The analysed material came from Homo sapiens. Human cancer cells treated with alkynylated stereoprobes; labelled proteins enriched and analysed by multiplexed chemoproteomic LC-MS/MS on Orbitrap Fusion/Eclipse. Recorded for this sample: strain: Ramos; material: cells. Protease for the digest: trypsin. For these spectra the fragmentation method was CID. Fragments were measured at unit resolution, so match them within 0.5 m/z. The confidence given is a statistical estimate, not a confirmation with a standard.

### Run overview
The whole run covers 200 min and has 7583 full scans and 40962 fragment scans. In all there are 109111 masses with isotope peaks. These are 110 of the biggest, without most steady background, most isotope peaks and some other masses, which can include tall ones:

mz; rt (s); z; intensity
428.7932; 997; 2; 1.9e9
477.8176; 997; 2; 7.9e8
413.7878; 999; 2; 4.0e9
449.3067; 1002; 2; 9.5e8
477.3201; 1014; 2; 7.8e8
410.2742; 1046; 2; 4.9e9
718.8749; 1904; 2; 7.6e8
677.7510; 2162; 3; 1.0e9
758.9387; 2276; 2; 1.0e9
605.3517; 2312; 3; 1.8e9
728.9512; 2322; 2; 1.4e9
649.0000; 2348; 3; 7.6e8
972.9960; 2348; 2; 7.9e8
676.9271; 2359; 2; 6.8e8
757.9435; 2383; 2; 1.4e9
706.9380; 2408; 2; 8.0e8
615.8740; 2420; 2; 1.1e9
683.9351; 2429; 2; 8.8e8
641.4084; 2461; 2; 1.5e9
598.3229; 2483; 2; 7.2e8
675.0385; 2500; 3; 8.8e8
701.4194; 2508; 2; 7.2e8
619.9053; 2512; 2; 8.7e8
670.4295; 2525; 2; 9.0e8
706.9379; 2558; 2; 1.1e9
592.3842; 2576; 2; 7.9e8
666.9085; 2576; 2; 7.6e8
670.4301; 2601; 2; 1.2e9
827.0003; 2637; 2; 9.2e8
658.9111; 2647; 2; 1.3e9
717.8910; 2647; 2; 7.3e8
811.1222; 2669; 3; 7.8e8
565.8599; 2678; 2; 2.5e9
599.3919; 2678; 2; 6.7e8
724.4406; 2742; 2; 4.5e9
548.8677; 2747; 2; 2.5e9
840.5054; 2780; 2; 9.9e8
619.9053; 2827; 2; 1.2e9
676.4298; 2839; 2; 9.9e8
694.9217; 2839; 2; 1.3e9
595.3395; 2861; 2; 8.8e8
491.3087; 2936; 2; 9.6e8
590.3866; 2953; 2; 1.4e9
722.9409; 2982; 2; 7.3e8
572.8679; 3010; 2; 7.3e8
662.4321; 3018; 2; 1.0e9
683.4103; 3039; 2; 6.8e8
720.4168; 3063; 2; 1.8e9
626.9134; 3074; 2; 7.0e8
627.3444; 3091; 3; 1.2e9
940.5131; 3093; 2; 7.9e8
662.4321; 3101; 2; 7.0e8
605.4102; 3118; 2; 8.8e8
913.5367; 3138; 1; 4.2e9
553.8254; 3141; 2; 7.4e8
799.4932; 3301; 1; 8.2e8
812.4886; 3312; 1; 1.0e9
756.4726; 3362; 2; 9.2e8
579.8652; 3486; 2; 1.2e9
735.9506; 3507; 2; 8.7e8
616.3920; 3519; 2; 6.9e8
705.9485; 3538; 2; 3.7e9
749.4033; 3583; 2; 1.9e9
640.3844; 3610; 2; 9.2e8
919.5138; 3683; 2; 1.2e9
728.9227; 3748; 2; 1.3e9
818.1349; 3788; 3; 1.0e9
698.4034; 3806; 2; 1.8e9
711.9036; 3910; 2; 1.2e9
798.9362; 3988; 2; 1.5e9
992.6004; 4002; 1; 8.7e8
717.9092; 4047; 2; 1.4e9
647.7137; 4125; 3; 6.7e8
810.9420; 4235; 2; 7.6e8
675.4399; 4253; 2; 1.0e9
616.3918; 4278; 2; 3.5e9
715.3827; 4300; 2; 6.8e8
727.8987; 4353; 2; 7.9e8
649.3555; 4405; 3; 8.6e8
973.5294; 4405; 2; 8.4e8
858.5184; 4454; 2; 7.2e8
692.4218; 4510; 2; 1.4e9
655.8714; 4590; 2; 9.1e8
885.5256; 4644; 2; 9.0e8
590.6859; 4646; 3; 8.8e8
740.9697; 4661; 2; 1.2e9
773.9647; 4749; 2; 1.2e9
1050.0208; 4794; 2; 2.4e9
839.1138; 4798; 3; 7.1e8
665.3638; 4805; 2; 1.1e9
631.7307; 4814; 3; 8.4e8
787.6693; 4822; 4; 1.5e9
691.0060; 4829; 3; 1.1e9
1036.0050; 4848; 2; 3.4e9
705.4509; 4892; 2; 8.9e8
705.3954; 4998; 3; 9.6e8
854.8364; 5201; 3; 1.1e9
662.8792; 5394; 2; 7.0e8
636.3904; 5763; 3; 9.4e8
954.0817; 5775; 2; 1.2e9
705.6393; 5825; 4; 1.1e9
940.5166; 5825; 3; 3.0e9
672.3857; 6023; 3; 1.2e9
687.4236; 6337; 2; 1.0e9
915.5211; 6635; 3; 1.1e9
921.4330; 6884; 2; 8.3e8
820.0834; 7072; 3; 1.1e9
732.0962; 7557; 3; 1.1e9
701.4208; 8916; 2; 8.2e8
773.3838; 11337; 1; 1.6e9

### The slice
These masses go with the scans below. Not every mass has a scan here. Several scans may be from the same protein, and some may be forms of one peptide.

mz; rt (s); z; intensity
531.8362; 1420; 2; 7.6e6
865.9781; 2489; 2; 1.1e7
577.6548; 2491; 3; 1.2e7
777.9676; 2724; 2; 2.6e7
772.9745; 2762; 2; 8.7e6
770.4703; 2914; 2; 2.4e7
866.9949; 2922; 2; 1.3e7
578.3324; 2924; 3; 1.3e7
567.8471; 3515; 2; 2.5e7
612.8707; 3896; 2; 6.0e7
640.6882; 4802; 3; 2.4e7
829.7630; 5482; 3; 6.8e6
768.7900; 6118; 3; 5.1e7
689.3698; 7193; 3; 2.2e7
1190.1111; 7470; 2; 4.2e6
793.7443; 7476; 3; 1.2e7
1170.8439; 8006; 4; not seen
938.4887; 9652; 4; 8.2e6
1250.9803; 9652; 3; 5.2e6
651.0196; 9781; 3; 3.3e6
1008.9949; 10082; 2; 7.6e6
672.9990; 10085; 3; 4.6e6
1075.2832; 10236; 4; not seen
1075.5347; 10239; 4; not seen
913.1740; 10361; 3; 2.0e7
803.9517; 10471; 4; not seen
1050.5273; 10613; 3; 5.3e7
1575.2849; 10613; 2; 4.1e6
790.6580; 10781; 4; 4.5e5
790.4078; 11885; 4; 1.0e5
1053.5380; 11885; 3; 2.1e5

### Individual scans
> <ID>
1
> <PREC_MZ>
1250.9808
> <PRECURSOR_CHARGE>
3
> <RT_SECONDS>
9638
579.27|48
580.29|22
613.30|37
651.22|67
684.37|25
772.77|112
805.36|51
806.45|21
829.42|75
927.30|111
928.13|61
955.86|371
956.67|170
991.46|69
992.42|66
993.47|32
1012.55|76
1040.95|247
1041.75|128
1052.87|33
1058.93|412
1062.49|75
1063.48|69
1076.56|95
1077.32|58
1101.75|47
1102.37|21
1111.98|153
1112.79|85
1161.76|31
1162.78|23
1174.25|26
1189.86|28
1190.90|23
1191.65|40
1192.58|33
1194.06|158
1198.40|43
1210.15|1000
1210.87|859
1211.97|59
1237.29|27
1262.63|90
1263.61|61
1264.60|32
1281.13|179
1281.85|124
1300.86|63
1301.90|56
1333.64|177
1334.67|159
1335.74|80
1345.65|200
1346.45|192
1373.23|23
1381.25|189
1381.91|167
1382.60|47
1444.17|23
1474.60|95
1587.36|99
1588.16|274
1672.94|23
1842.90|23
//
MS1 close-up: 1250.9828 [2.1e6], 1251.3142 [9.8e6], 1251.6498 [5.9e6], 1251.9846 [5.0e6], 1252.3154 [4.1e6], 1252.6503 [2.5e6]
Putative IDs:
1. [Acetyl]-MFEEPEWAEAAPVAAGLGPVISRPPPAASSQNK[TMTpro] 0.99
Fragment assignments:
b4: 579.27
b4 M+1: 580.29
y12^2+: 772.77
b6: 805.36
b6 M+1: 806.45
y15^2+: 927.30
y16^2+: 955.86
y18^2+: 1040.95
b8: 1062.49
y19^2+: 1076.56
y20^2+: 1111.98
b9: 1191.65
b9 M+1: 1192.58
y22^2+: 1210.15
b10: 1262.63
b10 M+1: 1263.61
y24^2+: 1281.13
y10: 1300.86
y10 M+1: 1301.90
b11: 1333.64
b11 M+1: 1334.67
y25^2+: 1345.65
y26^2+: 1381.25
y29^2+: 1587.36

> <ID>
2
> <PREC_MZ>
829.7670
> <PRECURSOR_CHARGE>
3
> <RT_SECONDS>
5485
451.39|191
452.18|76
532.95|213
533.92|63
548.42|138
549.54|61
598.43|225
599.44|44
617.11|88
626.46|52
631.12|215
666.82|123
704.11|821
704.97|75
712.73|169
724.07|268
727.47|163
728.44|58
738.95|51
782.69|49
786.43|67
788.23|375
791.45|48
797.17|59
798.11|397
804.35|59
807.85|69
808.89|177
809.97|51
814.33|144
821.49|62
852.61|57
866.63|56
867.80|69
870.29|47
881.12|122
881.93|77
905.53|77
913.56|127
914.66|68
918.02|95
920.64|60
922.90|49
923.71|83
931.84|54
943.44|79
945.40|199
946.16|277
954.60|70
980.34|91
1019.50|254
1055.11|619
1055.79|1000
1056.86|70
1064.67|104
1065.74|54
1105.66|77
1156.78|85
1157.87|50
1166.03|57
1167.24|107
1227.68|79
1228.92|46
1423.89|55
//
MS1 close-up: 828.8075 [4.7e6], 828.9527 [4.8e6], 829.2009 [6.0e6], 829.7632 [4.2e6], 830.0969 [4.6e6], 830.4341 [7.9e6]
Putative IDs:
1. [TMTpro]-ALHC[Carbamidomethyl]YDPVADQWEFK[TMTpro] 0.99
Fragment assignments:
y1: 451.39
b6^2+: 532.95
y2: 598.43
y2 M+1: 599.44
b3: 626.46
b8^2+: 631.12
b9^2+: 666.82
y9^2+: 712.73
b10^2+: 724.07
y3: 727.47
y3 M+1: 728.44
b4: 786.43
b11^2+: 788.23
b12^2+: 881.12
y4: 913.56
y4 M+1: 914.66
b13^2+: 945.40
b6: 1064.67
b6 M+1: 1065.74
y6: 1156.78
y6 M+1: 1157.87
y7: 1227.68
y9: 1423.89

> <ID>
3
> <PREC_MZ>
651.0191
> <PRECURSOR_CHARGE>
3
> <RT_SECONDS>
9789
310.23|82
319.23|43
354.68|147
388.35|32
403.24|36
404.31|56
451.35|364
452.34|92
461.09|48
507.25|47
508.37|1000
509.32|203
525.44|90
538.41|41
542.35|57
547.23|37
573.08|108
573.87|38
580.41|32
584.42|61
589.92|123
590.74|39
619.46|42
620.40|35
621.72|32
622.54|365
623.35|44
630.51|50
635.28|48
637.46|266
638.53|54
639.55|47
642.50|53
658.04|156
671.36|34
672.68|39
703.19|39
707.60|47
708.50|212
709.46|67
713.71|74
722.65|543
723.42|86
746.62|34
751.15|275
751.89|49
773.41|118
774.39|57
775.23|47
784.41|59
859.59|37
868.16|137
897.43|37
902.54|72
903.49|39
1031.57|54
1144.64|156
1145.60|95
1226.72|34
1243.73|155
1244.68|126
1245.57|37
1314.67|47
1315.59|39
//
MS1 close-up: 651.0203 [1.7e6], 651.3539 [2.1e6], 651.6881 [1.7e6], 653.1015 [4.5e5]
Putative IDs:
1. SEWGSLLEELVAEGK[TMTpro] 0.99
Fragment assignments:
y3^2+: 319.23
y4^2+: 354.68
b3: 403.24
y5^2+: 404.31
y1: 451.35
y1 M+1: 452.34
y2: 508.37
y2 M+1: 509.32
y7^2+: 525.44
b5: 547.23
b10^2+: 573.08
y8^2+: 589.92
y3-18: 619.46
b11^2+: 622.54
y3: 637.46
y3 M+1: 638.53
b12^2+: 658.04
y10^2+: 703.19
y4: 708.50
y4 M+1: 709.46
b13^2+: 722.65
y11^2+: 746.62
b14^2+: 751.15
b7: 773.41
b7 M+1: 774.39
y13^2+: 868.16
b9: 1031.57
b10: 1144.64
b10 M+1: 1145.60
b11: 1243.73
b11 M+1: 1244.68
b12: 1314.67
b12 M+1: 1315.59

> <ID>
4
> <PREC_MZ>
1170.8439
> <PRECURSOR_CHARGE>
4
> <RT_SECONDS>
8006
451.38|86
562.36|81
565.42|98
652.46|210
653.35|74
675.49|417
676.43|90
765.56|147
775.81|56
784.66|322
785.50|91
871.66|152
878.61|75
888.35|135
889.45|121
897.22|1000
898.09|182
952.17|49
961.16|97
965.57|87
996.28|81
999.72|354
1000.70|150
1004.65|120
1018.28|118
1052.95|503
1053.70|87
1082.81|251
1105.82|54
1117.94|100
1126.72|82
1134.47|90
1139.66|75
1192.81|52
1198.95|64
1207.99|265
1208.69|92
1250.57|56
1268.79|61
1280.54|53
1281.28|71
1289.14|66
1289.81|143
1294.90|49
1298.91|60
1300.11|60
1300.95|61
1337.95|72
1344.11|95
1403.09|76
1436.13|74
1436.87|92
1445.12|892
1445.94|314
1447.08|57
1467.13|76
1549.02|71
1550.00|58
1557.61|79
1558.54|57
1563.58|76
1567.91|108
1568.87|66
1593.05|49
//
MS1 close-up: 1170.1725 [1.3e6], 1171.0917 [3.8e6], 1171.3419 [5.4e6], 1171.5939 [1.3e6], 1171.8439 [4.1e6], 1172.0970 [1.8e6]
Putative IDs:
1. [TMTpro]-QEIPVQPTTSYSIQNLYSYENQPQPSDEC[Carbamidomethyl]TLLSNK[TMTpro] 0.99
Fragment assignments:
y1: 451.38
b2: 562.36
y2: 565.42
y3: 652.46
y3 M+1: 653.35
b3: 675.49
b3 M+1: 676.43
y4: 765.56
y11^2+: 784.66
b5: 871.66
y5: 878.61
y13^2+: 897.22
y14^2+: 961.16
b15^2+: 996.28
b6: 999.72
b6 M+1: 1000.70
y15^2+: 1018.28
y16^2+: 1082.81
b17^2+: 1134.47
y7: 1139.66
y18^2+: 1207.99
y8: 1268.79
y19^2+: 1289.14
b9: 1298.91
b9 M+1: 1300.11
b22^2+: 1445.12
y11: 1567.91
y11 M+1: 1568.87

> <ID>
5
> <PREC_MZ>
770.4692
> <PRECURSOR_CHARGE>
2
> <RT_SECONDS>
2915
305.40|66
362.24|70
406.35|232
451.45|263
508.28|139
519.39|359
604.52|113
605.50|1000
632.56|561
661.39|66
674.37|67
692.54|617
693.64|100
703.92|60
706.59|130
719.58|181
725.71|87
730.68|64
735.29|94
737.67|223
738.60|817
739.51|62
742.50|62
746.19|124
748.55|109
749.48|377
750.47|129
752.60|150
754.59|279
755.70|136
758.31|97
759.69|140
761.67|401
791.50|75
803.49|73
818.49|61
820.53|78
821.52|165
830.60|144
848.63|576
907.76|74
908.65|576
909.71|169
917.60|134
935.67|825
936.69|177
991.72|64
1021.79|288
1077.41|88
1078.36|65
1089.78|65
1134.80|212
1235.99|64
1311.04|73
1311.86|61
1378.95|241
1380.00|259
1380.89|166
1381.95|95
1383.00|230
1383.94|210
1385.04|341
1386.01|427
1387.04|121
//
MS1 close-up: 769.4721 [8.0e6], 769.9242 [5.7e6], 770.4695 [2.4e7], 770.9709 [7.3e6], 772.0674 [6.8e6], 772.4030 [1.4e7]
Putative IDs:
1. [TMTpro]-TLLSESPGK[TMTpro] 0.99
Fragment assignments:
b1: 406.35
y1: 451.45
b2: 519.39
a3: 604.52
y3: 605.50
b3: 632.56
y4: 692.54
y4 M+1: 693.64
b4: 719.58
precursor-18^2+: 761.67
y5-18: 803.49
a5: 820.53
y5: 821.52
b5-18: 830.60
b5: 848.63
y6: 908.65
y6 M+1: 909.71
b6-18: 917.60
b6: 935.67
b6 M+1: 936.69
y7: 1021.79
b8: 1089.78
y8: 1134.80

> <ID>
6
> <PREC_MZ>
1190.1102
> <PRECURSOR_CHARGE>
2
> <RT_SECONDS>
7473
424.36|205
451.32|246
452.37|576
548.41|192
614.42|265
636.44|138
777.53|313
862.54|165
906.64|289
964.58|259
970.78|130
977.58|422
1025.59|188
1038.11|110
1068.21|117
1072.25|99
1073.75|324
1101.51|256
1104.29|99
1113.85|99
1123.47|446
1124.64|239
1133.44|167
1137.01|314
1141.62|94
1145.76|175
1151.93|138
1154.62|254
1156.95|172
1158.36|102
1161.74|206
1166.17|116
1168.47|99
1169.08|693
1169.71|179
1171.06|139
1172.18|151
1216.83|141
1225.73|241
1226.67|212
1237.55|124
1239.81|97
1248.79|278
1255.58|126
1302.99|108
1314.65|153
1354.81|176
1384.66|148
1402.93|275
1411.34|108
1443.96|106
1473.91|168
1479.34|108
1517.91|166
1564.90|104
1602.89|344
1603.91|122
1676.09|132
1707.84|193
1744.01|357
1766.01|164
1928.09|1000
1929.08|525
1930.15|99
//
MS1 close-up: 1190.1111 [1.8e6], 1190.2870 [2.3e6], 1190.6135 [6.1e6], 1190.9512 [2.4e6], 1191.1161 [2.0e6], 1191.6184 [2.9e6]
Putative IDs:
1. [TMTpro]-FPSPEYETFAEYYK[TMTpro] 0.99
Fragment assignments:
a1: 424.36
y1: 451.32
b1: 452.37
y2: 614.42
b3: 636.44
y3: 777.53
b5: 862.54
y4: 906.64
y13^2+: 964.58
y5: 977.58
b6: 1025.59
y6: 1124.64
b7: 1154.62
y7: 1225.73
y7 M+1: 1226.67
b8: 1255.58
y8: 1354.81
b9-18: 1384.66
b10: 1473.91
y9: 1517.91
b11: 1602.89
b11 M+1: 1603.91
y11: 1744.01
b12: 1766.01
y13: 1928.09
y13 M+1: 1929.08

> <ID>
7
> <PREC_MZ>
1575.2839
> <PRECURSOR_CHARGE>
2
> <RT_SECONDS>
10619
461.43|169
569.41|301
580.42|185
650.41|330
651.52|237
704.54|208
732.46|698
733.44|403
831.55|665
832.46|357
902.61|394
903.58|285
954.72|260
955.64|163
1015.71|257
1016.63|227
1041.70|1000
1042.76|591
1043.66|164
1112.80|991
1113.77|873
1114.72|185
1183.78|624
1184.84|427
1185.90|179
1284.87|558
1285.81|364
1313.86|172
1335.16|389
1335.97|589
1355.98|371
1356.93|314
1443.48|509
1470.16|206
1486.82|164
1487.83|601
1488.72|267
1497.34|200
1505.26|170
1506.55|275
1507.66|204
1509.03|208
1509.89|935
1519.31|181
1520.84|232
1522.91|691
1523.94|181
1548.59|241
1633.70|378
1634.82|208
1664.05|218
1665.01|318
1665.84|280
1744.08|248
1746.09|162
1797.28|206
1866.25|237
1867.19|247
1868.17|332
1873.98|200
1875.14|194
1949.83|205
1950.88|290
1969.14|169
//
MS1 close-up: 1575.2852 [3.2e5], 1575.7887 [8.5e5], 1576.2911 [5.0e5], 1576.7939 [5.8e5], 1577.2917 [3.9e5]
Putative IDs:
1. [TMTpro]-LC[Trioxidation]YVALDFEQEMATAASSSSLEK[TMTpro] 0.85
Fragment assignments:
b2: 569.41
y2: 580.42
a3: 704.54
b3: 732.46
b3 M+1: 733.44
b4: 831.55
b4 M+1: 832.46
b5: 902.61
b5 M+1: 903.58
y6: 954.72
y6 M+1: 955.64
b6: 1015.71
y7: 1041.70
y7 M+1: 1042.76
y8: 1112.80
y8 M+1: 1113.77
y9: 1183.78
y9 M+1: 1184.84
y10: 1284.87
y10 M+1: 1285.81
y11: 1355.98
y11 M+1: 1356.93
y12: 1486.82
b11: 1664.05
y14: 1744.08

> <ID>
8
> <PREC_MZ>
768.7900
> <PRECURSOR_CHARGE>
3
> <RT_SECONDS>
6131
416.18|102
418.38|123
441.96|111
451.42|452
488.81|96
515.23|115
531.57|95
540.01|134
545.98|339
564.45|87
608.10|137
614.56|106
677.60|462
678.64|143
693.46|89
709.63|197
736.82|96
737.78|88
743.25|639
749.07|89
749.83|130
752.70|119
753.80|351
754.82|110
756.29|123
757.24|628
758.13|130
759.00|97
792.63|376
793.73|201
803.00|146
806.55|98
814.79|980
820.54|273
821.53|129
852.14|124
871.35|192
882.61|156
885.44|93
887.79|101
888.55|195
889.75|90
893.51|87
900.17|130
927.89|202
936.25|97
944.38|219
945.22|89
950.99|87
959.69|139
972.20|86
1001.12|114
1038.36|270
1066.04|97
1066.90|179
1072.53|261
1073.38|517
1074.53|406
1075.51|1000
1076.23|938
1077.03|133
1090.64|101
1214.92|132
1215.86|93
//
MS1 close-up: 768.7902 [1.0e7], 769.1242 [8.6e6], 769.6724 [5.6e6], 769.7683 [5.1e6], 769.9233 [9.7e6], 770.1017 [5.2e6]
Putative IDs:
1. [TMTpro]-LLSSDRNPPIDDLIK[TMTpro] 0.99
Fragment assignments:
b1: 418.38
y1: 451.42
b2: 531.57
b7^2+: 545.98
y2: 564.45
y8^2+: 608.10
y3: 677.60
y3 M+1: 678.64
y10^2+: 743.25
b11^2+: 757.24
y4: 792.63
y4 M+1: 793.73
b12^2+: 814.79
b5: 820.54
b5 M+1: 821.53
b13^2+: 871.35
y13^2+: 887.79
b14^2+: 927.89
y14^2+: 944.38
b6-17: 959.69
b7: 1090.64
y8: 1214.92
y8 M+1: 1215.86

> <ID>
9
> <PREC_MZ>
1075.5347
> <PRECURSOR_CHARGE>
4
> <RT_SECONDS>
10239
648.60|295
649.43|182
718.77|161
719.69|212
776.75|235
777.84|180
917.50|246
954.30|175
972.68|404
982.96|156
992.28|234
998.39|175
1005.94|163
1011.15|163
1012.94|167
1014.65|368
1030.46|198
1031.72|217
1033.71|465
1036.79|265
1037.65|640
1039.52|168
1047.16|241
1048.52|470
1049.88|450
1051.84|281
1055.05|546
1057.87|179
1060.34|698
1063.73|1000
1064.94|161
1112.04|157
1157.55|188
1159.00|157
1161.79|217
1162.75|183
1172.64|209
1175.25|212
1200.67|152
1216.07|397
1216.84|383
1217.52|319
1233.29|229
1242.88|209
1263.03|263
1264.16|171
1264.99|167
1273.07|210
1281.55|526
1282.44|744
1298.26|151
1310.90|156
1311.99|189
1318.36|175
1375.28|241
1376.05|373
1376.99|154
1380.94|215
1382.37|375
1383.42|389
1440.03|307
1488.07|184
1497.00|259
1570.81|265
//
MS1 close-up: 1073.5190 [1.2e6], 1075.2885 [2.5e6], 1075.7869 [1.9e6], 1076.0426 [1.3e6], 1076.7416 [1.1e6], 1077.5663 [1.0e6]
Putative IDs:
1. [TMTpro]-WILDTDIFNEWMNEEDYEVDEN[Deamidated]RK[TMTpro]PVSFR 0.25
2. [TMTpro]-WILDTDIFNEWMN[Deamidated]EEDYEVDENRK[TMTpro]PVSFR 0.10
The peaks do not settle the modification site.
Fragment assignments, assuming the first:
y9^2+: 719.69
y13^2+: 972.68
b6-18 or y14^2+: 1030.46
y6: 1037.65
b6: 1048.52
b15-18^2+: 1112.04
y16^2+: 1159.00
b7: 1161.79
b7 M+1: 1162.75
y17^2+: 1216.07
y18^2+: 1281.55
b28^3+: 1376.05

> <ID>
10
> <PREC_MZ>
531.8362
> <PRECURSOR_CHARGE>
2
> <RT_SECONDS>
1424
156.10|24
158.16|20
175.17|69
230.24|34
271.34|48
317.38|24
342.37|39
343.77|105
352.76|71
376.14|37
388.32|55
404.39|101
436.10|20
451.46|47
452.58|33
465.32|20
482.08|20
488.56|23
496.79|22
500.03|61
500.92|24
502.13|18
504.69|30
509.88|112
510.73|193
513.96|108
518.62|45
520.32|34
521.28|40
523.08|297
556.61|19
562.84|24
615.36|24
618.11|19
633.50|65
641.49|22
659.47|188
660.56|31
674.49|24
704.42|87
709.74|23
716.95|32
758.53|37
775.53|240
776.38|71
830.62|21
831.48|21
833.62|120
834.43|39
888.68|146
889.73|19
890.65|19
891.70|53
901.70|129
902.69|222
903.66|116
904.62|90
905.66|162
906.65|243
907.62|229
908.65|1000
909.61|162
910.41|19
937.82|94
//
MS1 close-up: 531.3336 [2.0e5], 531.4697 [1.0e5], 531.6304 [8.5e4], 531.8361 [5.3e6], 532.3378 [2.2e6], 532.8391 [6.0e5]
Putative IDs:
1. [TMTpro]-VQTAALR 0.60
Fragment assignments:
y1-17: 158.16
y1: 175.17
y2-17: 271.34
y3-17: 342.37
b1: 404.39
precursor-18^2+: 523.08
b3-18: 615.36
b3: 633.50
y6-18: 641.49
y6: 659.47
y6 M+1: 660.56
b4: 704.42
b5-17: 758.53
b5: 775.53
b5 M+1: 776.38
b6: 888.68
b6 M+1: 889.73

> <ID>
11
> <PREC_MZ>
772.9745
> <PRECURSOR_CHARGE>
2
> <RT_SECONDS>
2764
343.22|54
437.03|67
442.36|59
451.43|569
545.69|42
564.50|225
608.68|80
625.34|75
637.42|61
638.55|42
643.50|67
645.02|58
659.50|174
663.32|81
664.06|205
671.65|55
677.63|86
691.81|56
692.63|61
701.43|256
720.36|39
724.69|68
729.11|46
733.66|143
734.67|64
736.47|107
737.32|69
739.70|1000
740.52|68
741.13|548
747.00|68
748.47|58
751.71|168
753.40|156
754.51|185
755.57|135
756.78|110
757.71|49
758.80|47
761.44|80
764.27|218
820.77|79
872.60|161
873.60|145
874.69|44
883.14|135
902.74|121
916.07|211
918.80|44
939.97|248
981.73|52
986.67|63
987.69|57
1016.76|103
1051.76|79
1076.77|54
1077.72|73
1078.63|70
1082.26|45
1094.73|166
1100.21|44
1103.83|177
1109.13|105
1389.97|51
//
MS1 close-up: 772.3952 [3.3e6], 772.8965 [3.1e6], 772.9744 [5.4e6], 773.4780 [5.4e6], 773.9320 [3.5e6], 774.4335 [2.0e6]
Putative IDs:
1. VQTLSNQPLLK[TMTpro] 0.99
Fragment assignments:
b4: 442.36
y1: 451.43
y2: 564.50
b6-18: 625.34
b6: 643.50
y9^2+ or y3-18: 659.50
y3: 677.63
b7-18: 753.40
b7-17: 754.51
precursor-18^2+: 764.27
y5: 902.74
b9: 981.73
y6: 1016.76
b10-18: 1076.77
b10-17: 1077.72
b10: 1094.73
y7: 1103.83

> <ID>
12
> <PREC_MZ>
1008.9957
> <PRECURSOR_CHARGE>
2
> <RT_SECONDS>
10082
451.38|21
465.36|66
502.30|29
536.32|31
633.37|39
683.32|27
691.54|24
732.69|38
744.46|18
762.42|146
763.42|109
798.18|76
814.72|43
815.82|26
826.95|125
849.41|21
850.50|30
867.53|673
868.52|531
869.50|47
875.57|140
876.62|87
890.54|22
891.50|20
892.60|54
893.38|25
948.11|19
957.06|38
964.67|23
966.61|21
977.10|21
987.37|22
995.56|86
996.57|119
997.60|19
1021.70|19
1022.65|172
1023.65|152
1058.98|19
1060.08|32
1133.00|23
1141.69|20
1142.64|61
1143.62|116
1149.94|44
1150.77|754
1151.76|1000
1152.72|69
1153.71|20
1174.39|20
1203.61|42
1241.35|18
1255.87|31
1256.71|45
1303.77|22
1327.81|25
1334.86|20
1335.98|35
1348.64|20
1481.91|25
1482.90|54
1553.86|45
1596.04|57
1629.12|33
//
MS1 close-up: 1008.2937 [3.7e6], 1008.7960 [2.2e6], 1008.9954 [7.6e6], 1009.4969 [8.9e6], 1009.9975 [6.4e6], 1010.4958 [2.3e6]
Putative IDs:
1. [TMTpro]-C[Carbamidomethyl]PEALFQPSFLGMES 0.99
Fragment assignments:
b1: 465.36
y5: 536.32
y6: 683.32
b3: 691.54
b4-18: 744.46
b4: 762.42
y8-18: 849.41
y8: 867.53
b5: 875.57
b5 M+1: 876.62
y9: 995.56
b6: 1022.65
y10: 1142.64
b7: 1150.77
b9: 1334.86
b10: 1481.91

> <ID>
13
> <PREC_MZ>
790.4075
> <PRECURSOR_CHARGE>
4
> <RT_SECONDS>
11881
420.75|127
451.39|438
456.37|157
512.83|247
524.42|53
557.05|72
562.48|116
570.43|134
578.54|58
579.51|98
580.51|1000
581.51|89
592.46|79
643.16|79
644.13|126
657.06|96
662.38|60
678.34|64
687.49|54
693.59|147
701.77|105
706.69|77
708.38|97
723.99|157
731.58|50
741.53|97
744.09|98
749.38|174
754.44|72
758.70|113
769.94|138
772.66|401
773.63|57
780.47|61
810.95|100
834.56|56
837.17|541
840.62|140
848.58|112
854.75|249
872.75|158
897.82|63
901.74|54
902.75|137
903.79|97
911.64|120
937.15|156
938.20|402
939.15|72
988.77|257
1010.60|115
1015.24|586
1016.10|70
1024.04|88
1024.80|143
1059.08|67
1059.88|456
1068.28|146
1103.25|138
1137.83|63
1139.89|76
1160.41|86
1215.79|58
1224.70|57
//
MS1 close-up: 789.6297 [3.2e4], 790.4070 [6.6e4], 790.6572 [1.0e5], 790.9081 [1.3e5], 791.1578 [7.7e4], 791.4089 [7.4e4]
Compared with scan 7, the neutral mass is about 9.05 Da heavier. Recurring here: that scan's y2. Shifted by that mass: scan 7's b2 to 578.54, b3 to 741.53, b4 to 840.62, b5 to 911.64, b6 to 1024.80.
Putative IDs:
1. [TMTpro]-LC[Carbamidomethyl]YVALDFEQEMATAASSSSLEK[TMTpro] 0.99
Fragment assignments:
y1: 451.39
y8^2+: 557.05
y2-18: 562.48
b2: 578.54
y2: 580.51
y2 M+1: 581.51
y9^2+: 592.46
y10^2+: 643.16
b8^2+: 644.13
y3: 693.59
b3: 741.53
y12^2+: 744.09
b10^2+: 772.66
y4: 780.47
b11^2+: 837.17
b4: 840.62
y14^2+: 872.75
b12^2+: 902.75
b5: 911.64
y15^2+: 937.15
b13^2+: 938.20
b14^2+: 988.77
y16^2+: 1010.60
b15-18^2+: 1015.24
b15^2+: 1024.04
b6: 1024.80
b16^2+: 1059.88
y17^2+: 1068.28
b17^2+: 1103.25
b18-18^2+: 1137.83
y19^2+: 1160.41
b20-18^2+: 1224.70

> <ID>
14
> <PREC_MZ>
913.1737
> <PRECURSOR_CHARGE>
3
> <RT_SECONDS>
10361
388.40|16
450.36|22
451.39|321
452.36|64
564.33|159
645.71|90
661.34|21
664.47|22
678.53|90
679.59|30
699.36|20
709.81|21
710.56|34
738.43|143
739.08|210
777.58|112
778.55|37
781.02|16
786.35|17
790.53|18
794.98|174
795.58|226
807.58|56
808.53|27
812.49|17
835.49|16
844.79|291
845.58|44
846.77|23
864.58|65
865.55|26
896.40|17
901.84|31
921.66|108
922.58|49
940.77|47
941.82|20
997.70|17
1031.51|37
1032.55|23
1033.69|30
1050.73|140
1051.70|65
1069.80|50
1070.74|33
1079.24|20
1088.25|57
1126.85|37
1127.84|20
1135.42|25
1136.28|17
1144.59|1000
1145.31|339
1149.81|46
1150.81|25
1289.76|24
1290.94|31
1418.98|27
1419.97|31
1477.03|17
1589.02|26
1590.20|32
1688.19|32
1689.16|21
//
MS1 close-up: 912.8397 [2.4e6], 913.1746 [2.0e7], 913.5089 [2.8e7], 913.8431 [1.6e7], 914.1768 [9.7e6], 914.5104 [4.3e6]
Putative IDs:
1. [TMTpro]-VFLIYEGYEGLVEGGENIK[TMTpro] 0.99
Fragment assignments:
y1: 451.39
y1 M+1: 452.36
b8^2+: 645.71
b3: 664.47
y3: 678.53
y3 M+1: 679.59
b10^2+: 738.43
b4: 777.58
b4 M+1: 778.55
b11^2+: 794.98
y4: 807.58
y4 M+1: 808.53
b12^2+: 844.79
y5: 864.58
y5 M+1: 865.55
y6: 921.66
b5: 940.77
b5 M+1: 941.82
y7-17: 1033.69
y7: 1050.73
b6: 1069.80
b6 M+1: 1070.74
b7: 1126.85
b7 M+1: 1127.84
b18^2+: 1144.59
y8: 1149.81
y8 M+1: 1150.81
b8: 1289.76
b9: 1418.98
b11: 1589.02
b11 M+1: 1590.20

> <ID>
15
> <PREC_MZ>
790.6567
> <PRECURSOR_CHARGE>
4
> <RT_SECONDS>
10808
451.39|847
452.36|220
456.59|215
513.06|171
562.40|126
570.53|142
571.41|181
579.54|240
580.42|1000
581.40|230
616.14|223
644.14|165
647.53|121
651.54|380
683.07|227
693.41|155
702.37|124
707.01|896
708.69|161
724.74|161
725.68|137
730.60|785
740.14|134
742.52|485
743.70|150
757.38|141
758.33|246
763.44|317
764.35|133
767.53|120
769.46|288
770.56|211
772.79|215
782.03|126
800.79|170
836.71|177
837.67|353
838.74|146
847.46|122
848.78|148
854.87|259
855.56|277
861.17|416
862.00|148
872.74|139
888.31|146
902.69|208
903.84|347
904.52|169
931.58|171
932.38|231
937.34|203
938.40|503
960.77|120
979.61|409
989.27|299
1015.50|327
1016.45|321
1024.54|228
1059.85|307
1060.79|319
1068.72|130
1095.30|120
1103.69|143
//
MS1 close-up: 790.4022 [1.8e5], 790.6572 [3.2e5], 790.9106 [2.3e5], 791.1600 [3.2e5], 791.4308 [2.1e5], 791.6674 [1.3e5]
Putative IDs:
1. [TMTpro]-LC[Carbamidomethyl]YVALDFEQEMATAASSSSLEK[TMTpro] selected as M+1 0.50
2. [TMTpro]-LC[Carbamidomethyl]YVALDFEQ[Deamidated]EMATAASSSSLEK[TMTpro] 0.15
The extra dalton could be deamidation or an isotope peak.
Fragment assignments, assuming the first:
y1: 451.39
y1 M+1: 452.36
y2-18: 562.40
y2: 580.42
y2 M+1: 581.40
y3: 693.41
y14^2+: 872.74
b12^2+: 902.69
b13^2+: 938.40
b14-18^2+: 979.61
b16^2+: 1059.85

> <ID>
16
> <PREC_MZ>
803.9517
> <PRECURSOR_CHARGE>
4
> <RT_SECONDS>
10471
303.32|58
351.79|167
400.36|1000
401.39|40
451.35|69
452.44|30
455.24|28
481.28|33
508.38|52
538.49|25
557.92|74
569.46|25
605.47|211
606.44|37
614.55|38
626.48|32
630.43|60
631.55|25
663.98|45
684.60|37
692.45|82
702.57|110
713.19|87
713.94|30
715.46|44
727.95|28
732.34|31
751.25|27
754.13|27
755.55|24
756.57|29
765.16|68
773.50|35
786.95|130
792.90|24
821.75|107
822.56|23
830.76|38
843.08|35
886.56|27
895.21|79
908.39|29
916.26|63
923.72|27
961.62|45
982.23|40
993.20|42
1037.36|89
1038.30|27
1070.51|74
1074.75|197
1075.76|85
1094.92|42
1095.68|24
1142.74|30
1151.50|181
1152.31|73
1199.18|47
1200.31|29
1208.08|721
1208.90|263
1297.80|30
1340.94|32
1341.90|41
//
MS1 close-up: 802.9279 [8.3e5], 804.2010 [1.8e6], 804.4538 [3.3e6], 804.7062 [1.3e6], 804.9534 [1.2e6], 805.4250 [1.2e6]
Putative IDs:
1. [TMTpro]-QEGLDGGLPEEVLFGNLDLLPPPGK[TMTpro] 0.99
Fragment assignments:
y3^2+: 303.32
y4^2+: 351.79
y5^2+: 400.36
y1: 451.35
y2: 508.38
y3: 605.47
y3 M+1: 606.44
y4: 702.57
y11^2+: 713.19
y12^2+: 786.95
b13^2+: 821.75
y13^2+: 843.08
b14^2+: 895.21
b15^2+: 923.72
b7: 961.62
b17^2+: 1037.36
b8: 1074.75
b8 M+1: 1075.76
b19^2+: 1151.50
b20^2+: 1208.08
y22^2+: 1297.80

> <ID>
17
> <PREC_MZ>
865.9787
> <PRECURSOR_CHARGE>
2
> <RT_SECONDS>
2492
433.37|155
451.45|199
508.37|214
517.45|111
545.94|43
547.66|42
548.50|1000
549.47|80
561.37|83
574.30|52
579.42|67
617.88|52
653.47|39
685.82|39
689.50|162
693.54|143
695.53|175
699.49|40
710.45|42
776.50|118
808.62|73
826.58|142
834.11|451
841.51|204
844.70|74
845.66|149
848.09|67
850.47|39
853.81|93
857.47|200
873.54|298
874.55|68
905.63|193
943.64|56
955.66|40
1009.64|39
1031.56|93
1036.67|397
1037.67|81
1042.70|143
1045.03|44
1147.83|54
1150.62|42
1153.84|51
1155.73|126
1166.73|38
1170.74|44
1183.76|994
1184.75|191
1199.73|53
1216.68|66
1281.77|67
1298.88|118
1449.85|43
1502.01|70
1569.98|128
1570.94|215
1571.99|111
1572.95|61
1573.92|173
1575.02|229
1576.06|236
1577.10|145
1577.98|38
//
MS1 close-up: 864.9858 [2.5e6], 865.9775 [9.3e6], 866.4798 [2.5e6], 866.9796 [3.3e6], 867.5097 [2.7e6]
Putative IDs:
1. [TMTpro]-QQQSEMFPK[TMTpro] 0.99
Fragment assignments:
b1: 433.37
y1: 451.45
y2: 548.50
y2 M+1: 549.47
b2: 561.37
b3: 689.50
y3: 695.53
b4: 776.50
y4-18: 808.62
y4: 826.58
b5: 905.63
y5: 955.66
b6: 1036.67
b6 M+1: 1037.67
y6: 1042.70
y7-17: 1153.84
a7: 1155.73
b7-17: 1166.73
y7: 1170.74
b7: 1183.76
b7 M+1: 1184.75
y8-17: 1281.77
y8: 1298.88

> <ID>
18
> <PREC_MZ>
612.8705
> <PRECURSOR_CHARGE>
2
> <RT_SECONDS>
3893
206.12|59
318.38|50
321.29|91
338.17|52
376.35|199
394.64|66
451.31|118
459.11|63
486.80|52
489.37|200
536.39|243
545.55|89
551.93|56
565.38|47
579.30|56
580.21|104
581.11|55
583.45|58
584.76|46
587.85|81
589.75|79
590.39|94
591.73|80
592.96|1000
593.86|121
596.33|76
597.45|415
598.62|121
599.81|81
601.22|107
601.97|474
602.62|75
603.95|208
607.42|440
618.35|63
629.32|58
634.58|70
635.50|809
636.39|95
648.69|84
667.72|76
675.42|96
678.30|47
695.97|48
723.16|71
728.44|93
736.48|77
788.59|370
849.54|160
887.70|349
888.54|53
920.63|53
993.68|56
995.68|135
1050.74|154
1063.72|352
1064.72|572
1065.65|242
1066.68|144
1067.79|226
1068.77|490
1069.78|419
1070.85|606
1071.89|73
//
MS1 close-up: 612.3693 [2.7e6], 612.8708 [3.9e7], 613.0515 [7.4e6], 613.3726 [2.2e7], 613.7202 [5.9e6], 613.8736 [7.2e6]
Putative IDs:
1. [TMTpro]-ALEGLVYR 0.99
Fragment assignments:
y2-17: 321.29
y2: 338.17
b1: 376.35
b2: 489.37
a3 or y5-17: 590.39
precursor-18^2+: 603.95
y5: 607.42
b3: 618.35
b4: 675.42
y6: 736.48
b5: 788.59
y7: 849.54
b6: 887.70
b6 M+1: 888.54
b7: 1050.74

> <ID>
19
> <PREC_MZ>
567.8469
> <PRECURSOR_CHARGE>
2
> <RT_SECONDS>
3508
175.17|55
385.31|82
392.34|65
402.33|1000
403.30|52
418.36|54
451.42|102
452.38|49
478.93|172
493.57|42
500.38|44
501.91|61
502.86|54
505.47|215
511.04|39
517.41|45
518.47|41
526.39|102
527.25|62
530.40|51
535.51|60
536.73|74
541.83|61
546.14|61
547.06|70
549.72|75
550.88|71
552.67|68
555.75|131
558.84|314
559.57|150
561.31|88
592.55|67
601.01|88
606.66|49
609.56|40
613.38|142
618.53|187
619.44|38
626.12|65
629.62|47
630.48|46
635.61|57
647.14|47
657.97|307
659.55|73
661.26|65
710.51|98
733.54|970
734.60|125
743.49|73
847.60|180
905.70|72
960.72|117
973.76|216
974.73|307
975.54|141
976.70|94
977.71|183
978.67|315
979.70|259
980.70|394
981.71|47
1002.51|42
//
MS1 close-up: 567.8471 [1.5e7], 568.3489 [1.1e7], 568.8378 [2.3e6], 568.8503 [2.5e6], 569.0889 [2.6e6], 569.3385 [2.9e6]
Putative IDs:
1. [TMTpro]-SLLDNLR 0.98
Fragment assignments:
y1: 175.17
y3-17: 385.31
b1: 392.34
y3: 402.33
y3 M+1: 403.30
y4-17: 500.38
b2: 505.47
y4: 517.41
precursor-18^2+: 558.84
y5-17: 613.38
b3: 618.53
b3 M+1: 619.44
b4: 733.54
b4 M+1: 734.60
y6: 743.49
b5: 847.60
b6: 960.72

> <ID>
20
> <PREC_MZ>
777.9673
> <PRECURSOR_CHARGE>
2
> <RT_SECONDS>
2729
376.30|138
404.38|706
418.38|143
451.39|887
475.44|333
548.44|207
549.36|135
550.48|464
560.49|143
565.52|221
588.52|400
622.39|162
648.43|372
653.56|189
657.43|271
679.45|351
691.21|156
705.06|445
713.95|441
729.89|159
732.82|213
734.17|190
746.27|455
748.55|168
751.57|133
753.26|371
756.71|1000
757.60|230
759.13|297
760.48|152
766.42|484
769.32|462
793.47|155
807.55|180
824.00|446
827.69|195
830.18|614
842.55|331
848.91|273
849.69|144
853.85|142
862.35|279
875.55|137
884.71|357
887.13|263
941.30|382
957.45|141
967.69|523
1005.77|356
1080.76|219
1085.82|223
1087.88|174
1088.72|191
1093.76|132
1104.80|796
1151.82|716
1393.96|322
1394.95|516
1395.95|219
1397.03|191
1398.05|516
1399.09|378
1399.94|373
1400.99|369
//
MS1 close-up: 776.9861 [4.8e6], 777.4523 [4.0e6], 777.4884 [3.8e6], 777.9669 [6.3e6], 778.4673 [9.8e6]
Putative IDs:
1. [TMTpro]-VAIC[Carbamidomethyl]QEVK[TMTpro] 0.99
Fragment assignments:
a1: 376.30
b1: 404.38
y1: 451.39
b2: 475.44
y2: 550.48
a3: 560.49
b3: 588.52
y3: 679.45
b4: 748.55
precursor-18^2+: 769.32
y4: 807.55
y5: 967.69
b6: 1005.77
y6: 1080.76
b7: 1104.80
y7: 1151.82

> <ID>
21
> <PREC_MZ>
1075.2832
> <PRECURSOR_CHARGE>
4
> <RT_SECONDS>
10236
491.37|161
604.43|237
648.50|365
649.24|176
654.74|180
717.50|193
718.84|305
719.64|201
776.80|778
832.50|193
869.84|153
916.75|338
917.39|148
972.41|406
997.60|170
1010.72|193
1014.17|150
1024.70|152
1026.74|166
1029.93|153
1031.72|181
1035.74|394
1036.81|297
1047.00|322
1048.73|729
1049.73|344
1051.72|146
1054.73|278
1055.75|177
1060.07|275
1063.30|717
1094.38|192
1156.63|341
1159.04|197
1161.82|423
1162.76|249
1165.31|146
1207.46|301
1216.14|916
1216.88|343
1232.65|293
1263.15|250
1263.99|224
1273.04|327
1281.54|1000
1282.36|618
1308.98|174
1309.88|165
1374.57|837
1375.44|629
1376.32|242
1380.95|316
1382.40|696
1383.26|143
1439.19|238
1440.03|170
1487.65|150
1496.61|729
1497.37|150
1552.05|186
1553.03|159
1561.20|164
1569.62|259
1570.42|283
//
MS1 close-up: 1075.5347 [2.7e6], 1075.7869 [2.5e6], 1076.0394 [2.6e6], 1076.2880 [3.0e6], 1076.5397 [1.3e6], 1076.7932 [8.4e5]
Putative IDs:
1. [TMTpro]-WILDTDIFNEWMNEEDYEVDENRK[TMTpro]PVSFR 0.99
Fragment assignments:
b1: 491.37
b2: 604.43
b3: 717.50
b4: 832.50
y19^3+: 916.75
y21^3+: 997.60
y14^2+: 1029.93
b6: 1048.73
b6 M+1: 1049.73
y15^2+: 1094.38
y25^3+: 1156.63
y16^2+: 1159.04
b7: 1161.82
b7 M+1: 1162.76
y18^2+: 1281.54
y19^2+ or b19^2+: 1374.57
b21^2+: 1496.61
y10 or b10: 1552.05
y22^2+: 1569.62

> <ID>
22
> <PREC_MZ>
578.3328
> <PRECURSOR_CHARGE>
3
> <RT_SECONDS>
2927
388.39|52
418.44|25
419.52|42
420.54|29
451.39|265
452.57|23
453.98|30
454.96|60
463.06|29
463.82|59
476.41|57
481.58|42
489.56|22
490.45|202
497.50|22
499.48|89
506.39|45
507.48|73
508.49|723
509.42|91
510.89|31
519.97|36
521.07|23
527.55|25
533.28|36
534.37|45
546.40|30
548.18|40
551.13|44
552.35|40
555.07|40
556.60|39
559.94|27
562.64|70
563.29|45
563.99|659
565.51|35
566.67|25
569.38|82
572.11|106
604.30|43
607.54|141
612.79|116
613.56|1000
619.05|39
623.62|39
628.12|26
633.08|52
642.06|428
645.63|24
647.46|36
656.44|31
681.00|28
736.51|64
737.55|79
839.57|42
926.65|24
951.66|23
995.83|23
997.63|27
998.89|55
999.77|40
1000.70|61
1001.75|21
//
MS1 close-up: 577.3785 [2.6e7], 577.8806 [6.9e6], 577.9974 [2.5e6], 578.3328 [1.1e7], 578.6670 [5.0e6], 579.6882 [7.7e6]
Putative IDs:
1. [TMTpro]-ASFASASAEVGK[TMTpro] 0.99
Fragment assignments:
y1: 451.39
y1 M+1: 452.57
y2-18 or b8-18^2+: 490.45
b8^2+: 499.48
y2: 508.49
y2 M+1: 509.42
b9^2+: 563.99
y3: 607.54
b10^2+: 613.56
b11^2+: 642.06
y4: 736.51
b6: 839.57
b7: 926.65
b8: 997.63

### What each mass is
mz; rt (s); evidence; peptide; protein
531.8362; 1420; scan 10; [TMTpro]-VQTAALR (uncertain); KPNA3 (or a close relative), if the peptide is right
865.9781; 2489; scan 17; [TMTpro]-QQQSEMFPK[TMTpro]; ZNF217
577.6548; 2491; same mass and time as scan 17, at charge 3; [TMTpro]-QQQSEMFPK[TMTpro]; ZNF217
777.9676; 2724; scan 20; [TMTpro]-VAIC[Carbamidomethyl]QEVK[TMTpro]; ZNF217
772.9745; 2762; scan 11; VQTLSNQPLLK[TMTpro]; CCAR2
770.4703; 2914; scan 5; [TMTpro]-TLLSESPGK[TMTpro]; DICER1
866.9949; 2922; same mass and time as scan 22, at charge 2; [TMTpro]-ASFASASAEVGK[TMTpro]; RRP8
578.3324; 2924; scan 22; [TMTpro]-ASFASASAEVGK[TMTpro]; RRP8
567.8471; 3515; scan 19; [TMTpro]-SLLDNLR; ZNHIT6
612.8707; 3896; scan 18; [TMTpro]-ALEGLVYR; TELO2
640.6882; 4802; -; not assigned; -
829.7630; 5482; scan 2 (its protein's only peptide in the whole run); [TMTpro]-ALHC[Carbamidomethyl]YDPVADQWEFK[TMTpro]; KLHL26 (rests on one peptide)
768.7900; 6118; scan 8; [TMTpro]-LLSSDRNPPIDDLIK[TMTpro]; KPNA3 (or a close relative)
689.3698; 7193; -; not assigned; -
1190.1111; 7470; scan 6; [TMTpro]-FPSPEYETFAEYYK[TMTpro]; DICER1
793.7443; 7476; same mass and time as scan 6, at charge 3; [TMTpro]-FPSPEYETFAEYYK[TMTpro]; DICER1
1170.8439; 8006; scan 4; [TMTpro]-QEIPVQPTTSYSIQNLYSYENQPQPSDEC[Carbamidomethyl]TLLSNK[TMTpro]; DICER1
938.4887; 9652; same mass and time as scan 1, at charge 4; [Acetyl]-MFEEPEWAEAAPVAAGLGPVISRPPPAASSQNK[TMTpro]; RRP8
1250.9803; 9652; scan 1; [Acetyl]-MFEEPEWAEAAPVAAGLGPVISRPPPAASSQNK[TMTpro]; RRP8
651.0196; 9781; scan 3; SEWGSLLEELVAEGK[TMTpro]; PFKL
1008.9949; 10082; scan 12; [TMTpro]-C[Carbamidomethyl]PEALFQPSFLGMES; ACTG1 (or a close relative)
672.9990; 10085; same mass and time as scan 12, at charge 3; [TMTpro]-C[Carbamidomethyl]PEALFQPSFLGMES; ACTG1 (or a close relative)
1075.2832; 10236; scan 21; [TMTpro]-WILDTDIFNEWMNEEDYEVDENRK[TMTpro]PVSFR; SMARCC1
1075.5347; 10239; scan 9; [TMTpro]-WILDTDIFNEWMNEEDYEVDEN[Deamidated]RK[TMTpro]PVSFR (only a guess); SMARCC1, if the peptide is right
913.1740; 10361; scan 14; [TMTpro]-VFLIYEGYEGLVEGGENIK[TMTpro]; PFKL
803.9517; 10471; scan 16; [TMTpro]-QEGLDGGLPEEVLFGNLDLLPPPGK[TMTpro]; CCAR2
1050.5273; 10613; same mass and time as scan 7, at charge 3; [TMTpro]-LC[Trioxidation]YVALDFEQEMATAASSSSLEK[TMTpro]; ACTG1 (or a close relative)
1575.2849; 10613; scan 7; [TMTpro]-LC[Trioxidation]YVALDFEQEMATAASSSSLEK[TMTpro]; ACTG1 (or a close relative)
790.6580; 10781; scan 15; [TMTpro]-LC[Carbamidomethyl]YVALDFEQEMATAASSSSLEK[TMTpro] selected as M+1 (uncertain); ACTG1 (or a close relative), if the peptide is right
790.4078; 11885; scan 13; [TMTpro]-LC[Carbamidomethyl]YVALDFEQEMATAASSSSLEK[TMTpro]; ACTG1 (or a close relative)
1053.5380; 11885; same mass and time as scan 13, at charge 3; [TMTpro]-LC[Carbamidomethyl]YVALDFEQEMATAASSSSLEK[TMTpro]; ACTG1 (or a close relative)

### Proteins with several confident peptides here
- Scans 1 and 22: 2 peptides of Ribosomal RNA-processing protein 8 (RRP8, O43159). These scans cover residues 1-33 and 79-90 of its 456 residues.
- Scans 3 and 14: 2 peptides of ATP-dependent 6-phosphofructokinase, liver type (PFKL, P17858). These scans cover residues 48-66 and 130-144 of its 780 residues.
- Scans 4, 5 and 6: 3 peptides of Endoribonuclease Dicer (DICER1, Q9UPY3). These scans cover residues 960-973, 1155-1163 and 1207-1241 of its 1922 residues.
- Scans 7, 12 and 13: 2 peptides of Actin, cytoplasmic 2 (ACTG1, P63261). These scans cover residues 216-238 and 257-271 of its 375 residues. Each could also come from a close relative. Scan 15 may belong here too.
- Scans 11 and 16: 2 peptides of Cell cycle and apoptosis regulator protein 2 (CCAR2, Q8N163). These scans cover residues 113-123 and 764-788 of its 923 residues.
- Scans 17 and 20: 2 peptides of Zinc finger protein 217 (ZNF217, O75362). These scans cover residues 307-314 and 836-844 of its 1048 residues.